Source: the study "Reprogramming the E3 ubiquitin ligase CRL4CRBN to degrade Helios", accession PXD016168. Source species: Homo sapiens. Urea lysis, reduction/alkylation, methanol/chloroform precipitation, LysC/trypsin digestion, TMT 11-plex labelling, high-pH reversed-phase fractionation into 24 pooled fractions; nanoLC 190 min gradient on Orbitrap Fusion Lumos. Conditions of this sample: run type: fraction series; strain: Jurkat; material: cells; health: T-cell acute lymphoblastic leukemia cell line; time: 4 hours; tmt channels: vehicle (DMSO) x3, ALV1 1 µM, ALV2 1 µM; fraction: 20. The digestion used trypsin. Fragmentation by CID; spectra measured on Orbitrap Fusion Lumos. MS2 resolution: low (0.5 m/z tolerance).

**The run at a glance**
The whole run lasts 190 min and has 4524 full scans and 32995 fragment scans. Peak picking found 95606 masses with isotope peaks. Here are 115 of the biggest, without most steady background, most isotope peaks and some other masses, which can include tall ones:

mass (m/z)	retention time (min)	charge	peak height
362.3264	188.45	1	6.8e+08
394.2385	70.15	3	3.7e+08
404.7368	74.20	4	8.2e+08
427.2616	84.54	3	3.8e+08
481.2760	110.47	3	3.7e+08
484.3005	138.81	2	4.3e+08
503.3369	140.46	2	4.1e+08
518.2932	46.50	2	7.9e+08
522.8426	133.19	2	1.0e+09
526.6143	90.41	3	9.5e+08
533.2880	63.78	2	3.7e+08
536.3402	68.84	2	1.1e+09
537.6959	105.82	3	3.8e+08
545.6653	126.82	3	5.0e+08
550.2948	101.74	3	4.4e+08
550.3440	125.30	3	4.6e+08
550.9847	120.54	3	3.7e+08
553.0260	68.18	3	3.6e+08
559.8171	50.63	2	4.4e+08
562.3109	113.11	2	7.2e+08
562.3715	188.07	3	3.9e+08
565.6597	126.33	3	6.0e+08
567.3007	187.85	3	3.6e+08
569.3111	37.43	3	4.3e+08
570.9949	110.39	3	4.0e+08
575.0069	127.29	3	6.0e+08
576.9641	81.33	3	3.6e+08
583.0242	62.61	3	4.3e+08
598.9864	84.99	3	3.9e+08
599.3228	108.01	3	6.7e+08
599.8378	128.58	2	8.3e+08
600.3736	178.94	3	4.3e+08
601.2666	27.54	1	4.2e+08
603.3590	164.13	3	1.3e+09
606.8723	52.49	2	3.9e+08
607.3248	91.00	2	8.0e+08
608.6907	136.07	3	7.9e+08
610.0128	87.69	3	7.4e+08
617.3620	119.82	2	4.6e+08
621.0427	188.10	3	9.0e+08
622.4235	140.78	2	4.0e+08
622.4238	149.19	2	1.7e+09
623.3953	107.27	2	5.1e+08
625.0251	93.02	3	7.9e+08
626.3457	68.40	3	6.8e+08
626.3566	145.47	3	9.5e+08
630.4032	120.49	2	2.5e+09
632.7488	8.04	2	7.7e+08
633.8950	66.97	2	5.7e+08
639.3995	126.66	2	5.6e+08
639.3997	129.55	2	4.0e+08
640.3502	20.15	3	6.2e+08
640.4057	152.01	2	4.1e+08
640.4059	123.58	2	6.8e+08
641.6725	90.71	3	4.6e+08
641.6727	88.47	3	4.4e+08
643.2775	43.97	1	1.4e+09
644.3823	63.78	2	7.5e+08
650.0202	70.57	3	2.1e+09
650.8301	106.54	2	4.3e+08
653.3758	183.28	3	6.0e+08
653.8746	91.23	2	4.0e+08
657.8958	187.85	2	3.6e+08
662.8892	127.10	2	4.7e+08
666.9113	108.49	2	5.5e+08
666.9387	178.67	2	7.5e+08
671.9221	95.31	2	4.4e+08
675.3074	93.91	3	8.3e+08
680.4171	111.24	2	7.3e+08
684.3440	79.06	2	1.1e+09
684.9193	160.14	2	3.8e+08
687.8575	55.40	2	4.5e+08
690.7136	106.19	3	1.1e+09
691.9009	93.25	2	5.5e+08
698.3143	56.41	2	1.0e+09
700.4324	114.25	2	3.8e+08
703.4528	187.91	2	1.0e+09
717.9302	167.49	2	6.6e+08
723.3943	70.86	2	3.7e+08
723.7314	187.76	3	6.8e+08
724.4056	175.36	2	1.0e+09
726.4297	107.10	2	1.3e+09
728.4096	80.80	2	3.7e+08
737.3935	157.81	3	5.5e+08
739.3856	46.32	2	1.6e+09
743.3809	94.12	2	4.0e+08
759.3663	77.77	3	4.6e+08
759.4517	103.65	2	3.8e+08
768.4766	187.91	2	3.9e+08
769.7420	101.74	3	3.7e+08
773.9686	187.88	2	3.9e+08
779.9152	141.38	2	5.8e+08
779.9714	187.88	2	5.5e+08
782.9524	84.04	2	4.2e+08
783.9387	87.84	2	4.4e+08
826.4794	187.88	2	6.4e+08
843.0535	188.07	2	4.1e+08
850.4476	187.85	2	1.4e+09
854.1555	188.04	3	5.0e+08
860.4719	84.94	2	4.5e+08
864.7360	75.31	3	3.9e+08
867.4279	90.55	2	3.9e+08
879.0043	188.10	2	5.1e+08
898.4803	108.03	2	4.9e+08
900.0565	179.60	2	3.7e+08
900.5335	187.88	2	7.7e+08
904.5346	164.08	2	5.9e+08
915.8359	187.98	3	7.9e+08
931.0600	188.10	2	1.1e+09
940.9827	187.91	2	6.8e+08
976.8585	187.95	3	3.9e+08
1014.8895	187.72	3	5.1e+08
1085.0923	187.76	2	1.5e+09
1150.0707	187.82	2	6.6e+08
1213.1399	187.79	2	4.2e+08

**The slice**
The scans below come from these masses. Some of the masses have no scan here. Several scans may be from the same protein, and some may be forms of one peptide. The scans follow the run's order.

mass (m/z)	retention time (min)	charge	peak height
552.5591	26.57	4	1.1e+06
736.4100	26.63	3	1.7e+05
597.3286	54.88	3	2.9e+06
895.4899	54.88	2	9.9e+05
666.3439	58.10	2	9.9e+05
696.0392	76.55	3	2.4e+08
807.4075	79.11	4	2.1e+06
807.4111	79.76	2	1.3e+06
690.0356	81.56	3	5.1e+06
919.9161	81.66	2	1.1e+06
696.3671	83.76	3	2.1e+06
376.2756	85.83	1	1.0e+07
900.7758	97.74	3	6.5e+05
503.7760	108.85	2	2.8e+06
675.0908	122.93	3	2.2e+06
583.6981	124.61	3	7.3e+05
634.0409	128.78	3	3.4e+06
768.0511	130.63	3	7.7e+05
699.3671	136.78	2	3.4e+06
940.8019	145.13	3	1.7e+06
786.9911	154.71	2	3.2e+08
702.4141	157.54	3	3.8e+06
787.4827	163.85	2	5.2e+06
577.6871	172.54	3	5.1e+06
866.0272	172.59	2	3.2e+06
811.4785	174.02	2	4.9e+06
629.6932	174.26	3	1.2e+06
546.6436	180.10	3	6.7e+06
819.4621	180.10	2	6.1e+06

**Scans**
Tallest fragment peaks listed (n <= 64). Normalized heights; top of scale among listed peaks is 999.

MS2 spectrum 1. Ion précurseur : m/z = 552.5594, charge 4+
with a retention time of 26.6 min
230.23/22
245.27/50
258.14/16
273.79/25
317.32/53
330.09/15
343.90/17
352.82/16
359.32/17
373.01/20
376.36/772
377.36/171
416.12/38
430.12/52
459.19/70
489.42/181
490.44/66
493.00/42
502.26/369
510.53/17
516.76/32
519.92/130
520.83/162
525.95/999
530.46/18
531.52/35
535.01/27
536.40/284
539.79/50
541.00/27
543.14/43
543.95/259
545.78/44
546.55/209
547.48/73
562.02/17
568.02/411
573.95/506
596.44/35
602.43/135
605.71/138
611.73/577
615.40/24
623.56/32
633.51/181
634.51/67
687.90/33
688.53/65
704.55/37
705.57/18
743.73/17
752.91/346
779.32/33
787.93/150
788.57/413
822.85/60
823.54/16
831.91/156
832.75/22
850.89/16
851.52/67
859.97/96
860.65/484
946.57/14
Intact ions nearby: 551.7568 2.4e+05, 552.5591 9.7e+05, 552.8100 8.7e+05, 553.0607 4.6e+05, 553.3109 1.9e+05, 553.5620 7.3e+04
Marked peaks: 245.27 = y(2) 2+, 273.79 = y(3) 2+, 317.32 = y(4) 2+, 376.36 = y(1), 377.36 = y(1) M+1, 489.42 = y(2), 490.44 = y(2) M+1, 502.26 = b(8) 3+, 525.95 = b(9) 3+, 546.55 = y(3) or y(8) 2+, 573.95 = b(11) 3+, 611.73 = b(12) 3+, 623.56 = b(6) 2+, 633.51 = y(4), 634.51 = y(4) M+1, 687.90 = b(7) 2+, 704.55 = y(5), 705.57 = y(5) M+1, 787.93 = b(9) 2+, 831.91 = b(10) 2+, 859.97 = b(11) 2+
Plausible peptides: {"(tmt)-K(tmt)RDEEEEEASGLK(tmt)": 0.99}
Source protein: N-alpha-acetyltransferase 16, NatA auxiliary subunit (NAA16, Q6N069)

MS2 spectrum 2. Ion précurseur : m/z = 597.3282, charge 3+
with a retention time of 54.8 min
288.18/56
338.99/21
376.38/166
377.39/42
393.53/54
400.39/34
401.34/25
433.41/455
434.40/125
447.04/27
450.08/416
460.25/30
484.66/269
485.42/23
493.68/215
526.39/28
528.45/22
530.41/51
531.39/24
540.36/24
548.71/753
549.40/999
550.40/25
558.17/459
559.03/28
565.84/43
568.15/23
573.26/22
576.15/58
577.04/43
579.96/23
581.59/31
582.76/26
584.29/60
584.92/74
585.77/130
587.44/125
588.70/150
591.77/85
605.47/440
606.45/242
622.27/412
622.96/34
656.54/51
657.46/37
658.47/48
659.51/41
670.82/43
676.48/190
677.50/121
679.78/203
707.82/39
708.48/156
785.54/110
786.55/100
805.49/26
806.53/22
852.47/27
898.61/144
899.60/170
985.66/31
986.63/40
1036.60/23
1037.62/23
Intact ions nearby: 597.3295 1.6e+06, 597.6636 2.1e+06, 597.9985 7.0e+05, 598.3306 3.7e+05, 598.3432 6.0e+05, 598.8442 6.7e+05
Marked peaks: 376.38 = y(1), 377.39 = y(1) M+1, 400.39 = b(2), 433.41 = y(2), 434.40 = y(2) M+1, 450.08 = b(7) 2+, 484.66 = b(8)-H2O 2+, 493.68 = b(8) 2+, 528.45 = b(3), 530.41 = y(3)-H2O, 558.17 = b(9) 2+, 587.44 = y(4)-H2O, 591.77 = prec-H2O 3+, 605.47 = y(4), 622.27 = b(11) 2+, 656.54 = b(5), 658.47 = y(5)-H2O, 676.48 = y(5), 679.78 = b(12) 2+, 785.54 = b(6), 805.49 = y(6), 898.61 = b(7), 985.66 = b(8)
Plausible peptides: {"(tmt)-AVQGAELSEAGN(deam)GK(tmt)": 0.98}
Source protein: Zinc finger ZZ-type and EF-hand domain-containing protein 1 (ZZEF1, O43149)

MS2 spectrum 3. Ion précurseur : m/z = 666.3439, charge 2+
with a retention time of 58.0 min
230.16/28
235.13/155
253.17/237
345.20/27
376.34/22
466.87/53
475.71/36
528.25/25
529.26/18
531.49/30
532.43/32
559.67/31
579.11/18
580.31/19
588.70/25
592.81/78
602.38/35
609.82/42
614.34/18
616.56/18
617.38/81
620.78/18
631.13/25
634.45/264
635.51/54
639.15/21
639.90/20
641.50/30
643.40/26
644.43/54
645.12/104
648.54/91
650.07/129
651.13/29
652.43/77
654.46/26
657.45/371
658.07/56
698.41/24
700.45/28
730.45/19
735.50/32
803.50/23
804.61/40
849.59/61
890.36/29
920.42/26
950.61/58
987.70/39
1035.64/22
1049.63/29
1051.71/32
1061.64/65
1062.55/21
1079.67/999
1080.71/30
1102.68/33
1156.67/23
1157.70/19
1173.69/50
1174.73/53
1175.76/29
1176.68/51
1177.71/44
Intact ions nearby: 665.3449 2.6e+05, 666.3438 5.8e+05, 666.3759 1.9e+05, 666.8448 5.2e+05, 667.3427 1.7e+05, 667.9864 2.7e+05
Marked peaks: 235.13 = y(2)-H2O, 253.17 = y(2), 580.31 = y(5)-NH3, 617.38 = b(4)-NH3, 634.45 = b(4), 635.51 = b(4) M+1, 657.45 = prec-H2O 2+, 698.41 = y(6), 735.50 = b(5), 849.59 = b(6), 950.61 = b(7), 1061.64 = b(8)-H2O, 1079.67 = b(8), 1080.71 = b(8) M+1, 1176.68 = b(9), 1177.71 = b(9) M+1
Plausible peptides: {"(tmt)-SGLFTNTEPH": 0.99}
Source protein: Nuclear pore complex protein Nup107 (NUP107, P57740)

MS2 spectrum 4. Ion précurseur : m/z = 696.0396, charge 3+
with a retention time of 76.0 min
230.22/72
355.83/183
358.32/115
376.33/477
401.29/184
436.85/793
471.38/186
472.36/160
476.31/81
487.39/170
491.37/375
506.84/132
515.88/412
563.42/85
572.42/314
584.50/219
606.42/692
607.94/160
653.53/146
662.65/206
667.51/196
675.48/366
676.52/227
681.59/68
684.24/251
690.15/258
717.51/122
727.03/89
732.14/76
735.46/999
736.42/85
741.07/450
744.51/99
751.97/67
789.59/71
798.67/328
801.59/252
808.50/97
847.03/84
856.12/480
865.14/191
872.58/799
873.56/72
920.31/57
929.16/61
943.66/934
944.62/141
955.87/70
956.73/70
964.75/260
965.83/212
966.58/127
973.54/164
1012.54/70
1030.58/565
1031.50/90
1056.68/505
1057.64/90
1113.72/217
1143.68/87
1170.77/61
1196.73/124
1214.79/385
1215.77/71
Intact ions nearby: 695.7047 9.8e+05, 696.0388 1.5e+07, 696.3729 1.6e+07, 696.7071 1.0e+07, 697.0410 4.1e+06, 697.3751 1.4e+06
Marked peaks: 358.32 = b(1), 376.33 = y(1), 401.29 = b(5) 2+, 436.85 = y(5) 2+ or b(6) 2+, 471.38 = b(2), 487.39 = y(6) 2+, 491.37 = y(2), 506.84 = y(7)-H2O 2+, 515.88 = y(7) 2+, 563.42 = y(8)-H2O 2+, 572.42 = y(8) 2+, 584.50 = b(3), 606.42 = y(3), 607.94 = y(9) 2+ or b(10) 2+, 667.51 = b(11)-H2O 2+, 690.15 = prec-H2O 3+, 717.51 = y(4)-H2O, 732.14 = b(12)-H2O 2+, 735.46 = y(4), 736.42 = y(4) M+1, 741.07 = b(12) 2+, 744.51 = b(4), 751.97 = y(12) 2+, 789.59 = b(13)-H2O 2+, 798.67 = b(13) 2+, 801.59 = b(5), 808.50 = y(13) 2+, 847.03 = b(14)-H2O 2+, 856.12 = b(14) 2+, 865.14 = y(14) 2+, 872.58 = b(6) or y(5), 943.66 = b(7), 944.62 = b(7) M+1, 973.54 = y(6), 1012.54 = y(7)-H2O, 1030.58 = y(7), 1031.50 = y(7) M+1, 1056.68 = b(8), 1057.64 = b(8) M+1, 1113.72 = b(9), 1143.68 = y(8), 1196.73 = b(10)-H2O or y(9)-H2O, 1214.79 = b(10) or y(9)
Plausible peptides: {"(tmt)-QLLC(cam)GAAIGTHEDDK(tmt)": 0.99}
Source protein: Inosine-5'-monophosphate dehydrogenase 2 (IMPDH2, P12268)

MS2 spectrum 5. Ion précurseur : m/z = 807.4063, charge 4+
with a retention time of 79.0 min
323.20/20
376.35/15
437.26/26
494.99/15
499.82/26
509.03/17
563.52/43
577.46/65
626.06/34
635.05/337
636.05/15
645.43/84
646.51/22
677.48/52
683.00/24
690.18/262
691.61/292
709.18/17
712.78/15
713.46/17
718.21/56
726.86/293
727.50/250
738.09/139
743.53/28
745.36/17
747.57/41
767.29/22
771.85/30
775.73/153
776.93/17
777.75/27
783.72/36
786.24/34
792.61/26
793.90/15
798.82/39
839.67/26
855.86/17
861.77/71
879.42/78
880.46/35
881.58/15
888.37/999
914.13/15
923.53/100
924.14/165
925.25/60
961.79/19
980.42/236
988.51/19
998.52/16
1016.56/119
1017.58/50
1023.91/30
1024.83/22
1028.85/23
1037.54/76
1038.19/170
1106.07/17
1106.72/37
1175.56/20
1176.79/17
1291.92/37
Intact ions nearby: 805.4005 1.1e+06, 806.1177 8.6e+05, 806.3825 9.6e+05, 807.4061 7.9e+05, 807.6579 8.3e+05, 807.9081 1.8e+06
Marked peaks: 577.46 = b(8) 2+, 635.05 = b(9) 2+, 645.43 = y(3) or b(4), 690.18 = y(10) 2+, 691.61 = b(10) 2+, 726.86 = b(11) 2+, 738.09 = y(18) 3+, 743.53 = y(4)-NH3, 747.57 = y(11) 2+, 775.73 = b(12) 2+, 792.61 = b(5), 839.67 = y(13) 2+, 879.42 = b(6), 880.46 = b(6) M+1, 888.37 = y(14) 2+, 923.53 = y(15) 2+ or y(23) 3+, 980.42 = y(16) 2+, 1016.56 = b(7), 1017.58 = b(7) M+1, 1037.54 = y(17) 2+
Plausible peptides: {"(tmt)-DNGEFSHHDLAPALDTGTTEEDRLK(tmt)": 0.99}
Source protein: Nuclear pore complex protein Nup107 (NUP107, P57740)

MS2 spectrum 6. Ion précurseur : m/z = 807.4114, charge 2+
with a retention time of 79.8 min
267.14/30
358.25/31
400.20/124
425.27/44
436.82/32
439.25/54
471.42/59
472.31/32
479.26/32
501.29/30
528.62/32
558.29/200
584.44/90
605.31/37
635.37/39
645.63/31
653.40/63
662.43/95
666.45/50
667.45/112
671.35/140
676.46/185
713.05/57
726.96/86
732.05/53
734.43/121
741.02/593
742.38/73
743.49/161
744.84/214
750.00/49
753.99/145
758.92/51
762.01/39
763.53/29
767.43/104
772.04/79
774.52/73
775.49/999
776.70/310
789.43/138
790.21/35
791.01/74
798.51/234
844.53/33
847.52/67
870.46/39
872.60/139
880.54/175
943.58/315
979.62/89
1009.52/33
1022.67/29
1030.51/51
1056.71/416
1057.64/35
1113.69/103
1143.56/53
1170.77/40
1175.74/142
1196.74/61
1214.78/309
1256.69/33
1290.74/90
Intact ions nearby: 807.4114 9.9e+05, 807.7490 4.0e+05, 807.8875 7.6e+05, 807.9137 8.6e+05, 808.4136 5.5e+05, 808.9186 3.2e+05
Compared with scan 4, this peptide measures about 472.29 Da lighter. Recurring here: that scan's b(1), b(2), b(3), b(7), b(8), b(9) and b(12) 2+. Moved by the same mass: scan 4's y(6) to 501.29 (y(4) here), y(7) to 558.29 (y(5) here), y(8) to 671.35 (y(6) here).
Marked peaks: 358.25 = b(1), 400.20 = y(3), 471.42 = b(2), 501.29 = y(4), 558.29 = y(5), 584.44 = b(3), 653.40 = y(6)-H2O, 671.35 = y(6), 676.46 = b(11) 2+, 741.02 = b(12) 2+, 742.38 = y(7), 798.51 = prec-H2O 2+, 844.53 = a(6), 870.46 = y(9), 872.60 = b(6), 943.58 = b(7), 1030.51 = y(10), 1056.71 = b(8), 1057.64 = b(8) M+1, 1113.69 = b(9), 1143.56 = y(11), 1196.74 = b(10)-H2O, 1214.78 = b(10), 1256.69 = y(12)
Plausible peptides: {"(tmt)-QLLC(cam)GAAIGTHED": 0.99}
Source protein: Inosine-5'-monophosphate dehydrogenase 2 (IMPDH2, P12268)

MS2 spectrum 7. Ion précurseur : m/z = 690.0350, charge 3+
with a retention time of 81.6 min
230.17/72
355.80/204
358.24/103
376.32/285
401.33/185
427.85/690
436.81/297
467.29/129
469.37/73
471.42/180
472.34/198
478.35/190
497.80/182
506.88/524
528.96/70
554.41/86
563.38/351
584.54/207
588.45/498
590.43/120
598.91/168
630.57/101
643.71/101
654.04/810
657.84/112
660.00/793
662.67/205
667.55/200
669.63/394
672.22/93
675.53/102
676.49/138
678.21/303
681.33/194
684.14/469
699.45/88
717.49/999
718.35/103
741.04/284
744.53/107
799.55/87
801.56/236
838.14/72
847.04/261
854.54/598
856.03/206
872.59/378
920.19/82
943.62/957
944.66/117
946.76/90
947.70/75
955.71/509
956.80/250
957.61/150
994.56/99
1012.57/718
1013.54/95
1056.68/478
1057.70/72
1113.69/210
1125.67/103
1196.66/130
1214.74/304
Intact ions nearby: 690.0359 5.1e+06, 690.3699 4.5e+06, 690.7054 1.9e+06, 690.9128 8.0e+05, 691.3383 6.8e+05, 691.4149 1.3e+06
Marked peaks: 358.24 = b(1), 376.32 = y(1), 427.85 = y(5) 2+, 469.37 = y(6)-H2O 2+, 471.42 = b(2), 472.34 = b(7) 2+, 478.35 = y(6) 2+, 497.80 = y(7)-H2O 2+, 506.88 = y(7) 2+, 528.96 = b(8) 2+, 554.41 = y(8)-H2O 2+, 563.38 = y(8) 2+, 584.54 = b(3), 588.45 = y(3), 598.91 = y(9) 2+ or b(10)-H2O 2+, 667.55 = b(11)-H2O 2+, 676.49 = b(11) 2+, 684.14 = prec-H2O 3+, 699.45 = y(4)-H2O, 717.49 = y(4), 718.35 = y(4) M+1, 741.04 = b(12) 2+, 744.53 = b(4), 799.55 = y(13) 2+, 801.56 = b(5), 838.14 = b(14)-H2O 2+, 847.04 = b(14) 2+ or y(14)-H2O 2+, 854.54 = y(5), 856.03 = y(14) 2+, 872.59 = b(6), 943.62 = b(7), 944.66 = b(7) M+1, 955.71 = y(6), 956.80 = y(6) M+1, 994.56 = y(7)-H2O, 1012.57 = y(7), 1013.54 = y(7) M+1, 1056.68 = b(8), 1057.70 = b(8) M+1, 1113.69 = b(9), 1125.67 = y(8), 1196.66 = y(9), 1214.74 = b(10)
Plausible peptides: {"(tmt)-QLLC(cam)GAAIGTHED(-h2o)DK(tmt)": 0.45, "(tmt)-QLLC(cam)GAAIGTHEDD(-h2o)K(tmt)": 0.45}
Same sequence; the site is what is uncertain.
Source protein: Inosine-5'-monophosphate dehydrogenase 2 (IMPDH2, P12268)

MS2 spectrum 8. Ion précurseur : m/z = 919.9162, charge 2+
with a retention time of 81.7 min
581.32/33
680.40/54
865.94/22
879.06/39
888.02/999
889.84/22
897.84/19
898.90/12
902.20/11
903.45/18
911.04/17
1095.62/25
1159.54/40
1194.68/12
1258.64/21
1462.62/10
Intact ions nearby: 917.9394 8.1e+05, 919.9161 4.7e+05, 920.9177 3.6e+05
Marked peaks: 581.32 = y(4), 680.40 = b(4), 1159.54 = y(9), 1258.64 = b(9), 1462.62 = y(12)
Plausible peptides: {"(tmt)-FTSDM(ox)SNTEWGYR": 0.90}
Source protein: Zinc finger ZZ-type and EF-hand domain-containing protein 1 (ZZEF1, O43149)

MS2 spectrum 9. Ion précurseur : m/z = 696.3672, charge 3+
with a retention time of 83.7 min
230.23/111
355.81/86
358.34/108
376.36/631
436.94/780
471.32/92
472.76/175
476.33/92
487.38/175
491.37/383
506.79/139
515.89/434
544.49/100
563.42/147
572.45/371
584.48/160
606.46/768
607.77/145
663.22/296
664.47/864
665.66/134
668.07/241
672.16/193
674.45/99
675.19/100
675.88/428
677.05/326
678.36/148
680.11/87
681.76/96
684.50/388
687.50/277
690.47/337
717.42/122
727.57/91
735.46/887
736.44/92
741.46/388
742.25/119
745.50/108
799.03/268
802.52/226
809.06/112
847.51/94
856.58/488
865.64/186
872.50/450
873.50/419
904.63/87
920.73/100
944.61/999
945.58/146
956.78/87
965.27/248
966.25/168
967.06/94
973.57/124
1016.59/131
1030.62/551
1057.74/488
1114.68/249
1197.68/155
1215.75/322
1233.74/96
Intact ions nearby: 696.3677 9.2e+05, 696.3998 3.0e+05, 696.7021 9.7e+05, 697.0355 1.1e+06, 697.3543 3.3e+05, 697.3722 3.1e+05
Marked peaks: -
Plausible peptides: no peptide assigned

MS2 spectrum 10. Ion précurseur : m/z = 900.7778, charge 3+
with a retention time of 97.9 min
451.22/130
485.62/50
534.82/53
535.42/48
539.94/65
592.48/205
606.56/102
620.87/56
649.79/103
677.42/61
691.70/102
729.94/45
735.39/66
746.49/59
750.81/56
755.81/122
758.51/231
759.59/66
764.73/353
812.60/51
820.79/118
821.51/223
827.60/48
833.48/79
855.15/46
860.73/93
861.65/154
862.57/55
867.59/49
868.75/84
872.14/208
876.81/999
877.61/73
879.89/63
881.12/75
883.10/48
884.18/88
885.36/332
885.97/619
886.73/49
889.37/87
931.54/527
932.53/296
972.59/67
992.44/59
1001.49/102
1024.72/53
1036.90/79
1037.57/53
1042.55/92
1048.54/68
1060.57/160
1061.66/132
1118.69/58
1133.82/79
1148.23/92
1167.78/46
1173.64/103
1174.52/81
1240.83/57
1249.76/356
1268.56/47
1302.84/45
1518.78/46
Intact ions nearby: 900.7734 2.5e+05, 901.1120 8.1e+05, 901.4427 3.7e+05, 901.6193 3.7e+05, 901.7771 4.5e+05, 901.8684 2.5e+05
Marked peaks: 534.82 = b(7) 2+, 592.48 = b(8) 2+, 606.56 = y(5), 620.87 = b(9) 2+, 649.79 = b(10) 2+, 735.39 = y(6), 758.51 = b(4), 764.73 = b(12) 2+, 820.79 = b(13) 2+, 885.36 = b(14) 2+, 931.54 = y(8), 932.53 = y(8) M+1, 1042.55 = y(9)-H2O, 1060.57 = y(9), 1061.66 = y(9) M+1, 1133.82 = b(19) 2+, 1173.64 = y(10), 1174.52 = y(10) M+1, 1240.83 = b(9), 1302.84 = y(11)
Plausible peptides: {"(tmt)-LYHDPNVN(deam)GGTELEPVEGNPYR": 0.85, "(tmt)-LYHDPN(deam)VNGGTELEPVEGNPYR": 0.15}
Same sequence; the site is what is uncertain.
Source protein: Nuclear pore complex protein Nup107 (NUP107, P57740)

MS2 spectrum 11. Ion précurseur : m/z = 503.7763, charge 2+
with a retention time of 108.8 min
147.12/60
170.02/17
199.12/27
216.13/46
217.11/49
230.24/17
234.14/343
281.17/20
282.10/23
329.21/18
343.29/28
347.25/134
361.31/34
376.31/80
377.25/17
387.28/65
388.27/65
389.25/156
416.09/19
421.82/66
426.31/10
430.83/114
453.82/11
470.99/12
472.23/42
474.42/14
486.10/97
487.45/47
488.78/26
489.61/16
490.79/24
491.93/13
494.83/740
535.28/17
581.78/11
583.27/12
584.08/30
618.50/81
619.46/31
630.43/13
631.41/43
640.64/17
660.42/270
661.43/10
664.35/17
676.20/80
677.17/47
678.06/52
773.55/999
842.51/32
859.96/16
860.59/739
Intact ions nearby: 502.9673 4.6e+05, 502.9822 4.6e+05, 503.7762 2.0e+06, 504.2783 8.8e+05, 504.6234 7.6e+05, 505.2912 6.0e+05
Marked peaks: 147.12 = y(1), 216.13 = y(2)-H2O, 217.11 = y(2)-NH3, 234.14 = y(2), 343.29 = b(1), 347.25 = y(3), 472.23 = b(2), 494.83 = prec-H2O 2+, 660.42 = b(4), 661.43 = b(4) M+1, 773.55 = b(5), 842.51 = b(6)-H2O, 860.59 = b(6)
Plausible peptides: {"(tmt)-LEGMLSQ": 0.85, "(tmt)-IEGMISQ": 0.10}
Leucine and isoleucine cannot be told apart here.
Source protein: Methylosome subunit pICln (CLNS1A, P54105) (or a close relative)

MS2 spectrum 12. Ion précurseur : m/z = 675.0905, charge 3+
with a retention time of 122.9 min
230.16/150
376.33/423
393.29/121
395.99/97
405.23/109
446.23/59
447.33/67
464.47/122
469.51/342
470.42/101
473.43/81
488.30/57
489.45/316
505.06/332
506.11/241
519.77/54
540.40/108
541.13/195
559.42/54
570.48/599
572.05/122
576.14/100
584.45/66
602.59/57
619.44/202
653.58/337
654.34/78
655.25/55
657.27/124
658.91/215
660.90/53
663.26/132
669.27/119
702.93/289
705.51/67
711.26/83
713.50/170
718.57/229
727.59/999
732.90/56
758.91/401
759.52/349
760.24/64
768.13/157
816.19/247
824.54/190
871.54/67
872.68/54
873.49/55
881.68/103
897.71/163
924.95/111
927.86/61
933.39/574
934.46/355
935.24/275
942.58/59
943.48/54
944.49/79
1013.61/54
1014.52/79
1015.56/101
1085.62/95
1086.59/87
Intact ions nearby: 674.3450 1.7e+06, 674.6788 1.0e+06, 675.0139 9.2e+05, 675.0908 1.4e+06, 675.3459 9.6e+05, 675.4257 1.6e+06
Marked peaks: 376.33 = y(1), 393.29 = b(1), 464.47 = y(4) 2+, 473.43 = y(2), 488.30 = b(2)-H2O, 570.48 = y(3), 572.05 = y(6) 2+, 619.44 = b(3), 653.58 = y(7) 2+, 669.27 = prec-H2O 3+, 702.93 = y(8) 2+, 718.57 = b(4), 727.59 = b(8) 2+, 759.52 = y(9) 2+, 824.54 = b(10) 2+, 881.68 = b(5), 927.86 = y(4)
Plausible peptides: {"(tmt)-YLLVYSQK(tmt)PPK(tmt)": 0.99}
Source protein: Protein mono-ADP-ribosyltransferase PARP16 (PARP16, Q8N5Y8)

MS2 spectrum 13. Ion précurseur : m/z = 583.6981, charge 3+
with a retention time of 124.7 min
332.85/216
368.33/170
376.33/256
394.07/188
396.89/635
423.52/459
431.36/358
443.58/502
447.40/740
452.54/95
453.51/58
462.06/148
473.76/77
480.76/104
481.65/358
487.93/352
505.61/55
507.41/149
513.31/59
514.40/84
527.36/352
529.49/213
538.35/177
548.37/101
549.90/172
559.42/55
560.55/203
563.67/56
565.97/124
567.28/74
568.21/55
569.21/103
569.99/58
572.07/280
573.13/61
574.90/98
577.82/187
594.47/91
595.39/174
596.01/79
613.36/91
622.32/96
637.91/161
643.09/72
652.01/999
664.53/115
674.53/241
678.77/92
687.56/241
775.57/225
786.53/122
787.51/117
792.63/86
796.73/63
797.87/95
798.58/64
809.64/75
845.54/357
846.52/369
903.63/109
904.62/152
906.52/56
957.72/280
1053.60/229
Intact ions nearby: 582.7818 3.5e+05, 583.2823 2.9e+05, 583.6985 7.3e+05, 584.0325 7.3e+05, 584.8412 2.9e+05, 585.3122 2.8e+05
Marked peaks: 332.85 = b(4) 2+, 368.33 = b(5) 2+, 376.33 = y(1), 396.89 = b(6) 2+, 431.36 = b(7) 2+, 447.40 = y(2), 487.93 = b(8) 2+, 527.36 = b(3), 529.49 = b(9)-H2O 2+, 538.35 = b(9) 2+, 560.55 = y(3), 577.82 = prec-H2O 3+, 595.39 = b(10) 2+, 643.09 = b(11)-H2O 2+, 652.01 = b(11) 2+, 664.53 = b(4), 674.53 = y(4), 687.56 = b(12) 2+, 775.57 = y(5), 792.63 = b(6), 957.72 = y(7)
Plausible peptides: {"(tmt)-LIAHAGS(-h2o)LTNLAK(tmt)": 0.90}
Source protein: Nucleolar protein 56 (NOP56, O00567)

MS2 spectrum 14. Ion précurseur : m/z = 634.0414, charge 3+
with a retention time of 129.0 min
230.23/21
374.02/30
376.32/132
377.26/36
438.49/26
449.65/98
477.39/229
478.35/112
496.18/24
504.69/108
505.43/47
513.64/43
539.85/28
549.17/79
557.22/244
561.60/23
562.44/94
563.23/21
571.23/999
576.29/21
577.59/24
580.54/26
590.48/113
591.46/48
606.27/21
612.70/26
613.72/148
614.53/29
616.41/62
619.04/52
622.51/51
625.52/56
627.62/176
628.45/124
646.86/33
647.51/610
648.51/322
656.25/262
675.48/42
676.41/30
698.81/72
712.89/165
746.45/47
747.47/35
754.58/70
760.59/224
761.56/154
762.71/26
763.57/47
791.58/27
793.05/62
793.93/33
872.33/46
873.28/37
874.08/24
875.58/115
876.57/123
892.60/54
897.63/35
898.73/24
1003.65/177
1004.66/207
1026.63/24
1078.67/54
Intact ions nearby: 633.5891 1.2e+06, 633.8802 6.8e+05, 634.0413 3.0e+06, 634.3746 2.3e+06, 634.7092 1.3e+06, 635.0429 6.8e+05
Marked peaks: 376.32 = y(1), 377.26 = y(1) M+1, 438.49 = b(6) 2+, 449.65 = y(6) 2+, 477.39 = y(2), 562.44 = b(3), 571.23 = b(8) 2+, 590.48 = y(3), 591.46 = y(3) M+1, 613.72 = y(9) 2+, 627.62 = b(9) 2+, 647.51 = y(4), 648.51 = y(4) M+1, 656.25 = b(10) 2+, 675.48 = b(4), 712.89 = b(11) 2+, 746.45 = b(5), 760.59 = y(5), 875.58 = b(6), 897.63 = y(6), 898.73 = y(6) M+1, 1003.65 = b(7)
Plausible peptides: {"(tmt)-AFNLAEQHLGLTK(tmt)": 0.99}
Source protein: Spectrin beta chain, non-erythrocytic 1 (SPTBN1, Q01082)

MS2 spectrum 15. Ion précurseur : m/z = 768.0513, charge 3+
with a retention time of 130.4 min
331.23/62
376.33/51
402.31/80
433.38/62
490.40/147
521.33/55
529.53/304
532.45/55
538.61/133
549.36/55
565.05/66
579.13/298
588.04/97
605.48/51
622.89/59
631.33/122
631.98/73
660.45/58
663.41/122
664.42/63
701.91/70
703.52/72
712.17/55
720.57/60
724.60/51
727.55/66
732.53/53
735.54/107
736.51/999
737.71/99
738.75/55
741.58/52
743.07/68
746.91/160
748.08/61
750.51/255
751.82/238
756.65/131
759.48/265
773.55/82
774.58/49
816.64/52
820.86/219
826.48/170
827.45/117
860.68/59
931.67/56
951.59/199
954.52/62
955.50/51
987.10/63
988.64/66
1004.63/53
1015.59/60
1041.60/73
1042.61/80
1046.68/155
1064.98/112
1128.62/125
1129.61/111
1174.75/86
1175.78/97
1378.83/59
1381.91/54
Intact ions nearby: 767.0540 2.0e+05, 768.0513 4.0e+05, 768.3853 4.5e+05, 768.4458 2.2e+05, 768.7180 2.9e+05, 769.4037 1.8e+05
Relative to scan 11, this peptide measures about 1295.59 Da heavier. Shared peaks include that scan's b(4), b(5) and b(6).
Marked peaks: 331.23 = y(3), 402.31 = y(4), 521.33 = y(9) 2+, 529.53 = b(3), 538.61 = b(8) 2+, 549.36 = y(5), 565.05 = y(10) 2+, 579.13 = b(9)-H2O 2+, 588.04 = b(9) 2+, 605.48 = y(11)-H2O 2+, 631.33 = b(10) 2+, 660.45 = b(4), 663.41 = y(6), 664.42 = y(6) M+1, 756.65 = y(14)-H2O 2+, 773.55 = b(5), 774.58 = b(5) M+1, 820.86 = b(13) 2+, 826.48 = y(7), 827.45 = y(7) M+1, 860.68 = b(6), 954.52 = y(8), 988.64 = b(7), 1041.60 = y(9), 1064.98 = b(18) 2+, 1128.62 = y(10), 1129.61 = y(10) M+1, 1174.75 = b(9)
Plausible peptides: {"(tmt)-LEGMLSQSVSSQYNM(ox)AGVR": 0.99}
Source protein: Methylosome subunit pICln (CLNS1A, P54105)

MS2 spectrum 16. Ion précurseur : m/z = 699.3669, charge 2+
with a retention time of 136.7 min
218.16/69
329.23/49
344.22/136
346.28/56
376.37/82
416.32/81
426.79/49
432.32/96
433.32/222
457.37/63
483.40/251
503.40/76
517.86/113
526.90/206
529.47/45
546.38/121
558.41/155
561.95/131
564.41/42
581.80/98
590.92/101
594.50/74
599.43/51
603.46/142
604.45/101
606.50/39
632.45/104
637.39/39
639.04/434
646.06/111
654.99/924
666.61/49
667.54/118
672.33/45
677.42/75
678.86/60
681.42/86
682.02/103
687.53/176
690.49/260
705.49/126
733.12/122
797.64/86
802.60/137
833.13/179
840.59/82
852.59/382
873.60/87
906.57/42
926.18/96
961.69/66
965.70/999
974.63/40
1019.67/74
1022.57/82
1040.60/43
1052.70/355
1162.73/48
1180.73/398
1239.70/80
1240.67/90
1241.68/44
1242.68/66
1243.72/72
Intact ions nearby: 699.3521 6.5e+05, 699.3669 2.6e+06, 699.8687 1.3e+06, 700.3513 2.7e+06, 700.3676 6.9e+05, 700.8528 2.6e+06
Marked peaks: 218.16 = y(2), 329.23 = y(3)-NH3, 346.28 = y(3), 416.32 = y(4)-NH3, 433.32 = y(4), 529.47 = y(5)-NH3, 546.38 = y(5), 558.41 = b(3), 677.42 = a(4), 687.53 = b(4)-H2O, 690.49 = prec-H2O 2+, 705.49 = b(4), 840.59 = y(7), 852.59 = b(5), 965.70 = b(6), 1022.57 = y(9)-H2O, 1040.60 = y(9), 1052.70 = b(7), 1162.73 = b(8)-H2O, 1180.73 = b(8)
Plausible peptides: {"(tmt)-QAEFFLSQQA": 0.99}
Source protein: Anaphase-promoting complex subunit 5 (ANAPC5, Q9UJX4)

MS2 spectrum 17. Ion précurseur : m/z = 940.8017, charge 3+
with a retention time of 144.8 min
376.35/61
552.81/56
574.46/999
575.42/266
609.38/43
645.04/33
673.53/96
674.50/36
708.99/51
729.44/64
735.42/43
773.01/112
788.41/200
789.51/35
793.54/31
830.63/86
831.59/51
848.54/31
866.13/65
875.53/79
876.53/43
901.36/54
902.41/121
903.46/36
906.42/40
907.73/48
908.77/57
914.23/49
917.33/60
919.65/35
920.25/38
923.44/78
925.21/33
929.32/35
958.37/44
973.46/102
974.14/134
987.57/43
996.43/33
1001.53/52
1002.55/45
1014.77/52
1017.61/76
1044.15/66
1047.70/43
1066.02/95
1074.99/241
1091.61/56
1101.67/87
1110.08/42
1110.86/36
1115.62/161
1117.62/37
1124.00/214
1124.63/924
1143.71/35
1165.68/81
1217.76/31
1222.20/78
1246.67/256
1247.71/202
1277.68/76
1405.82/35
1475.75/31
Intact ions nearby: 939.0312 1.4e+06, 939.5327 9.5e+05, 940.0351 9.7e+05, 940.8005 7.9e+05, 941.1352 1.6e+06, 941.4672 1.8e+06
Marked peaks: 376.35 = y(1), 574.46 = y(3), 575.42 = y(3) M+1, 673.53 = y(4), 674.50 = y(4) M+1, 830.63 = b(6), 831.59 = b(6) M+1, 875.53 = y(6), 876.53 = y(6) M+1, 973.46 = b(16) 2+, 1117.62 = b(9), 1124.00 = b(19) 2+, 1246.67 = b(10), 1247.71 = b(10) M+1
Plausible peptides: {"(tmt)-LESGLTN(deam)GDEPMDQDLSDVPTK(tmt)": 0.80}
Source protein: Cleavage and polyadenylation specificity factor subunit 2 (CPSF2, Q9P2I0), if the peptide is right

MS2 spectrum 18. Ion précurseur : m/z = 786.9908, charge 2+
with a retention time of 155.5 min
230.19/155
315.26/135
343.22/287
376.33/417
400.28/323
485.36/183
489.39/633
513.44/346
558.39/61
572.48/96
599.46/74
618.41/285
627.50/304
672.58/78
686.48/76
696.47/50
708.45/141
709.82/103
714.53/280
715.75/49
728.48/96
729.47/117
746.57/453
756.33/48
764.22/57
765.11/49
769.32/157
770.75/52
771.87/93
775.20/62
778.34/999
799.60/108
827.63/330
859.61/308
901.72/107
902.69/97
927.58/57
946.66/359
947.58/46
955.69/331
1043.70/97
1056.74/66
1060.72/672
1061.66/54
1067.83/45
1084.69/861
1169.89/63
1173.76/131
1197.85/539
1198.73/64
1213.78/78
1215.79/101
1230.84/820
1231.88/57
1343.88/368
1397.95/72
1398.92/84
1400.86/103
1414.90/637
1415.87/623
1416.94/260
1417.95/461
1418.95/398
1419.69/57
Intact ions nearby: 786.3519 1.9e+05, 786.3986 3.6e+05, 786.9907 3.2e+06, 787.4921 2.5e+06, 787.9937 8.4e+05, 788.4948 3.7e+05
Marked peaks: 315.26 = a(1), 343.22 = b(1), 376.33 = y(1), 400.28 = b(2), 485.36 = a(3), 489.39 = y(2), 513.44 = b(3), 599.46 = a(4), 618.41 = y(3), 627.50 = b(4), 686.48 = a(5), 696.47 = b(5)-H2O, 714.53 = b(5), 728.48 = y(4)-H2O, 729.47 = y(4)-NH3, 746.57 = y(4), 778.34 = prec-H2O 2+, 799.60 = a(6), 827.63 = b(6), 859.61 = y(5), 927.58 = a(7), 946.66 = y(6), 947.58 = y(6) M+1, 955.69 = b(7), 1043.70 = y(7)-NH3, 1056.74 = a(8), 1060.72 = y(7), 1061.66 = y(7) M+1, 1084.69 = b(8), 1173.76 = y(8), 1197.85 = b(9), 1198.73 = b(9) M+1, 1213.78 = y(9)-NH3, 1230.84 = y(9), 1231.88 = y(9) M+1
Plausible peptides: {"(tmt)-LGINSLQELK(tmt)": 0.99}
Source protein: Tumor protein D52 (TPD52, P55327)

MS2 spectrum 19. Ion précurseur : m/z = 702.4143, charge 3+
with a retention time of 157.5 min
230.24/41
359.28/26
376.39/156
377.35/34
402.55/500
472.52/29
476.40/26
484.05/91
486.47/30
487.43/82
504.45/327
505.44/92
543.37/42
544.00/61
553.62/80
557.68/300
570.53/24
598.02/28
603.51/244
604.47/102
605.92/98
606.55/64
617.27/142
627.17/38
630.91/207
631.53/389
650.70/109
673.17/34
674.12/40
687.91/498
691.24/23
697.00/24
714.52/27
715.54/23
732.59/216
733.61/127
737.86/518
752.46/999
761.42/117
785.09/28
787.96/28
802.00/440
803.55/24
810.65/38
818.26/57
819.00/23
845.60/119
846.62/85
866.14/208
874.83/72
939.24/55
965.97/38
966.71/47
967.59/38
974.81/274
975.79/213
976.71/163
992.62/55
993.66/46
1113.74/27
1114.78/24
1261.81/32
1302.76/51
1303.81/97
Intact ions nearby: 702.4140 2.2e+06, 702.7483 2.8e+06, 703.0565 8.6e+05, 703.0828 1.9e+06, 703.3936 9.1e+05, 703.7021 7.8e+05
Marked peaks: 359.28 = y(1)-NH3, 376.39 = y(1), 377.35 = y(1) M+1, 402.55 = b(3) 2+, 484.05 = b(4) 2+, 486.47 = y(2)-H2O, 487.43 = y(2)-NH3, 504.45 = y(2), 505.44 = y(2) M+1, 557.68 = b(5) 2+, 570.53 = y(7) 2+, 603.51 = y(3), 604.47 = y(3) M+1, 630.91 = b(6) 2+, 714.52 = y(4)-H2O, 732.59 = y(4), 733.61 = y(4) M+1, 803.55 = b(3), 845.60 = y(5), 966.71 = b(4), 992.62 = y(6), 1113.74 = b(5), 1114.78 = b(5) M+1, 1302.76 = y(8)
Plausible peptides: {"(tmt)-K(tmt)TDYFFLEVQK(tmt)": 0.99}
Source protein: Zinc finger ZZ-type and EF-hand domain-containing protein 1 (ZZEF1, O43149)

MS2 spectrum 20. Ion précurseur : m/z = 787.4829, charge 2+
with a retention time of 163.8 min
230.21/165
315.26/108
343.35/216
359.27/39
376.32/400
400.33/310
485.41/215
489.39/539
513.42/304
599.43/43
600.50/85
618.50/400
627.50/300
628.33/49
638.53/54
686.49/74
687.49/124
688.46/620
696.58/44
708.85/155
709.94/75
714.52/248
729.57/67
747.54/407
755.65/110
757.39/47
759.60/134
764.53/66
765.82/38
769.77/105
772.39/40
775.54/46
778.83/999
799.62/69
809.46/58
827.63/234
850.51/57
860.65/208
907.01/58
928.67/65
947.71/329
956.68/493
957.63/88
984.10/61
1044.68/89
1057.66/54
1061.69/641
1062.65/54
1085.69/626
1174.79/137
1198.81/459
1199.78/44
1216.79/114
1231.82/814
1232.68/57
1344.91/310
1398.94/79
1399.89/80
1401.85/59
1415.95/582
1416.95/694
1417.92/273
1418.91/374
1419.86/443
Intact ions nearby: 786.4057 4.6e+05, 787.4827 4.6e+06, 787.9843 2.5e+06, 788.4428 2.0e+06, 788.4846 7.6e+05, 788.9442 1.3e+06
Against scan 18, the neutral mass is about 0.98 Da heavier. Recurring here: scan 18's b(2), b(3), b(4), b(5), b(6), y(1), y(2) and y(3).
Marked peaks: 315.26 = a(1), 343.35 = b(1), 359.27 = y(1)-NH3, 376.32 = y(1), 400.33 = b(2), 485.41 = a(3), 489.39 = y(2), 513.42 = b(3), 599.43 = a(4), 600.50 = y(3)-H2O, 618.50 = y(3), 627.50 = b(4), 628.33 = b(4) M+1, 686.49 = a(5), 696.58 = b(5)-H2O, 714.52 = b(5), 729.57 = y(4)-H2O, 747.54 = y(4), 778.83 = prec-H2O 2+, 799.62 = a(6), 809.46 = b(6)-H2O, 827.63 = b(6), 860.65 = y(5), 928.67 = a(7), 947.71 = y(6), 956.68 = b(7), 957.63 = b(7) M+1, 1044.68 = y(7)-NH3, 1057.66 = a(8), 1061.69 = y(7), 1062.65 = y(7) M+1, 1085.69 = b(8), 1174.79 = y(8), 1198.81 = b(9), 1199.78 = b(9) M+1, 1231.82 = y(9), 1232.68 = y(9) M+1
Plausible peptides: {"(tmt)-LGINSLQ(deam)ELK(tmt)": 0.99}
Source protein: Tumor protein D52 (TPD52, P55327)

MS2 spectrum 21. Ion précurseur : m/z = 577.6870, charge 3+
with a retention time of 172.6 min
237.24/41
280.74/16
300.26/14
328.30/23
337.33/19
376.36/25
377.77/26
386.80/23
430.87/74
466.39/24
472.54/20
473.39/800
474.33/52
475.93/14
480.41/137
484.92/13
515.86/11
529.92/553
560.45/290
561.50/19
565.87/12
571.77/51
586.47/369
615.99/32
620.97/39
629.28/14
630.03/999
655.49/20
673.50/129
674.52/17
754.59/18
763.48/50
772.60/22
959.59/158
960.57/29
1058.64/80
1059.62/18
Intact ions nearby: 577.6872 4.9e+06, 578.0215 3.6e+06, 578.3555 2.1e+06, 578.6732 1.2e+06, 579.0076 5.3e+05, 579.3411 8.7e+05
Marked peaks: 237.24 = y(2) 2+, 376.36 = y(1), 386.80 = y(5) 2+, 430.87 = b(6) 2+, 473.39 = y(2), 474.33 = y(2) M+1, 480.41 = b(7) 2+, 529.92 = b(8) 2+, 560.45 = y(3), 561.50 = y(3) M+1, 571.77 = prec-H2O 3+, 586.47 = b(9) 2+, 620.97 = b(10)-H2O 2+, 630.03 = b(10) 2+, 673.50 = y(4), 674.52 = y(4) M+1, 763.48 = b(5), 772.60 = y(5), 959.59 = b(7), 960.57 = b(7) M+1, 1058.64 = b(8), 1059.62 = b(8) M+1
Plausible peptides: {"(tmt)-GFITDPVVLSPK(tmt)": 0.99}
Source protein: Inosine-5'-monophosphate dehydrogenase 2 (IMPDH2, P12268)

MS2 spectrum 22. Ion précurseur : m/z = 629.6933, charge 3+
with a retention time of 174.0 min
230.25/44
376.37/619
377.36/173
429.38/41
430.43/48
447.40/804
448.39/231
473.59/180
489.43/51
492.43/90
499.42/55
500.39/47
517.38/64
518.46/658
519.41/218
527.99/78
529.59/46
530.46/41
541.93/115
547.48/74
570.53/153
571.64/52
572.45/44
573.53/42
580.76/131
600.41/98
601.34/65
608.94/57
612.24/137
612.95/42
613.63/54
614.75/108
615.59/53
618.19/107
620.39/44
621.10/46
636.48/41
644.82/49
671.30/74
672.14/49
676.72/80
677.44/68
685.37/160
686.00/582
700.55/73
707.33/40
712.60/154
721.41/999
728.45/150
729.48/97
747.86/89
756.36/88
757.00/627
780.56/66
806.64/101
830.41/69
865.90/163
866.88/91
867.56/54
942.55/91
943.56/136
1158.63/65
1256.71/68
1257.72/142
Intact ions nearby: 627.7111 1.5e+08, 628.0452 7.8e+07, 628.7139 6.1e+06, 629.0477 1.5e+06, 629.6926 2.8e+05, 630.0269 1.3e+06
Marked peaks: 376.37 = y(1), 377.36 = y(1) M+1, 429.38 = y(2)-H2O, 447.40 = y(2), 448.39 = y(2) M+1, 473.59 = y(7) 2+, 518.46 = y(3), 519.41 = y(3) M+1, 570.53 = b(10)-H2O 2+, 580.76 = y(9) 2+, 600.41 = b(5), 676.72 = b(12)-H2O 2+, 685.37 = b(12) 2+, 712.60 = y(5)-H2O, 728.45 = b(6), 942.55 = b(8), 1256.71 = b(11)
Plausible peptides: {"VEEEIQTLSQVLAAK(tmt)": 0.99}
Source protein: Tumor protein D52 (TPD52, P55327)

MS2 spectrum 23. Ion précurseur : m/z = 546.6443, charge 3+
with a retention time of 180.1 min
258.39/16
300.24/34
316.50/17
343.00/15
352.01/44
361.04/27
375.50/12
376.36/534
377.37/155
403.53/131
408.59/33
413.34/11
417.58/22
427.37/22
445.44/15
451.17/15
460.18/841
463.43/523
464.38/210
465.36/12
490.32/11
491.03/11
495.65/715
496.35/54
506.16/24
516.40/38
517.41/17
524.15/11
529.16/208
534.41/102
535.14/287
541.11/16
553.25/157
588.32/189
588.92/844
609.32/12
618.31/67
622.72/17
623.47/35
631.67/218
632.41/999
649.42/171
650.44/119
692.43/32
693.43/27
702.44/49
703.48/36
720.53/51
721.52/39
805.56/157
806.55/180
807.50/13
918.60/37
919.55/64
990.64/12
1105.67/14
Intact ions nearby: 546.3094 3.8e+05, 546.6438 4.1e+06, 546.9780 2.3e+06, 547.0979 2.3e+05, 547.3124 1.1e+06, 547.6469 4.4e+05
Marked peaks: 361.04 = y(5) 2+, 376.36 = y(1), 377.37 = y(1) M+1, 403.53 = b(5) 2+, 417.58 = y(6) 2+, 460.18 = b(6) 2+, 463.43 = y(2), 495.65 = b(7) 2+, 516.40 = y(3)-H2O, 517.41 = y(3)-H2O M+1, 534.41 = y(3), 553.25 = b(8) 2+, 588.32 = b(9) 2+, 631.67 = b(10) 2+, 649.42 = y(4), 692.43 = b(4), 702.44 = y(5)-H2O, 720.53 = y(5), 805.56 = b(5), 918.60 = b(6)
Plausible peptides: {"(tmt)-DFEALLADASK(tmt)": 0.99}
Source protein: Protein mono-ADP-ribosyltransferase PARP16 (PARP16, Q8N5Y8)

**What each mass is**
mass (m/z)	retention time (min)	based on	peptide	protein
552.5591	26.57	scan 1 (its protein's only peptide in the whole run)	(tmt)-K(tmt)RDEEEEEASGLK(tmt)	NAA16 (rests on one peptide)
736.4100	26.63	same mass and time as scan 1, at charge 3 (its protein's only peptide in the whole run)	(tmt)-K(tmt)RDEEEEEASGLK(tmt)	NAA16 (rests on one peptide)
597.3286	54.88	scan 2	(tmt)-AVQGAELSEAGN(deam)GK(tmt)	ZZEF1
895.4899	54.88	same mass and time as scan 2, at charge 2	(tmt)-AVQGAELSEAGN(deam)GK(tmt)	ZZEF1
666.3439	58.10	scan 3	(tmt)-SGLFTNTEPH	NUP107
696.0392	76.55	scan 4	(tmt)-QLLC(cam)GAAIGTHEDDK(tmt)	IMPDH2
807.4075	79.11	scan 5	(tmt)-DNGEFSHHDLAPALDTGTTEEDRLK(tmt)	NUP107
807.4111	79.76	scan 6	(tmt)-QLLC(cam)GAAIGTHED	IMPDH2
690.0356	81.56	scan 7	(tmt)-QLLC(cam)GAAIGTHED(-h2o)DK(tmt) (site uncertain)	IMPDH2
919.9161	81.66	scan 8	(tmt)-FTSDM(ox)SNTEWGYR	ZZEF1
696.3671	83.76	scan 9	unassigned	-
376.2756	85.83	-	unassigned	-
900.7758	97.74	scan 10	(tmt)-LYHDPNVN(deam)GGTELEPVEGNPYR (site uncertain)	NUP107
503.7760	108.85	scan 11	(tmt)-LEGMLSQ	CLNS1A (or a close relative)
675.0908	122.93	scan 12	(tmt)-YLLVYSQK(tmt)PPK(tmt)	PARP16
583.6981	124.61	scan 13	(tmt)-LIAHAGS(-h2o)LTNLAK(tmt)	NOP56
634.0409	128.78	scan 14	(tmt)-AFNLAEQHLGLTK(tmt)	SPTBN1
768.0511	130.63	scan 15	(tmt)-LEGMLSQSVSSQYNM(ox)AGVR	CLNS1A
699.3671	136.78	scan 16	(tmt)-QAEFFLSQQA	ANAPC5
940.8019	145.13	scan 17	(tmt)-LESGLTN(deam)GDEPMDQDLSDVPTK(tmt) (uncertain)	CPSF2, if the peptide is right
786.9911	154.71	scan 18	(tmt)-LGINSLQELK(tmt)	TPD52
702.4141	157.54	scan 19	(tmt)-K(tmt)TDYFFLEVQK(tmt)	ZZEF1
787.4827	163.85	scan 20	(tmt)-LGINSLQ(deam)ELK(tmt)	TPD52
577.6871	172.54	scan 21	(tmt)-GFITDPVVLSPK(tmt)	IMPDH2
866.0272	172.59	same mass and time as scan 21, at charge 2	(tmt)-GFITDPVVLSPK(tmt)	IMPDH2
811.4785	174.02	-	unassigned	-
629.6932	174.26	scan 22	VEEEIQTLSQVLAAK(tmt)	TPD52
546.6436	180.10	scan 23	(tmt)-DFEALLADASK(tmt)	PARP16
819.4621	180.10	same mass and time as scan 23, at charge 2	(tmt)-DFEALLADASK(tmt)	PARP16

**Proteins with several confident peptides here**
- Scans 2, 8 and 19: 3 peptides of Zinc finger ZZ-type and EF-hand domain-containing protein 1 (ZZEF1, O43149). These scans cover residues 1994-2007, 2491-2501 and 2779-2791 of its 2961 residues.
- Scans 3, 5 and 10: 3 peptides of Nuclear pore complex protein Nup107 (NUP107, P57740). These scans cover residues 119-128, 383-404 and 647-671 of its 925 residues.
- Scans 4, 6, 7 and 21: 3 peptides of Inosine-5'-monophosphate dehydrogenase 2 (IMPDH2, P12268). These scans cover residues 113-124 and 243-257 of its 514 residues.
- Scans 11 and 15: 2 peptides of Methylosome subunit pICln (CLNS1A, P54105). These scans cover residues 188-206 of its 237 residues. 1 of the peptides could also come from a close relative.
- Scans 12 and 23: 2 peptides of Protein mono-ADP-ribosyltransferase PARP16 (PARP16, Q8N5Y8). These scans cover residues 54-64 and 267-277 of its 322 residues.
- Scans 18, 20 and 22: 2 peptides of Tumor protein D52 (TPD52, P55327). These scans cover residues 86-100 and 111-120 of its 224 residues.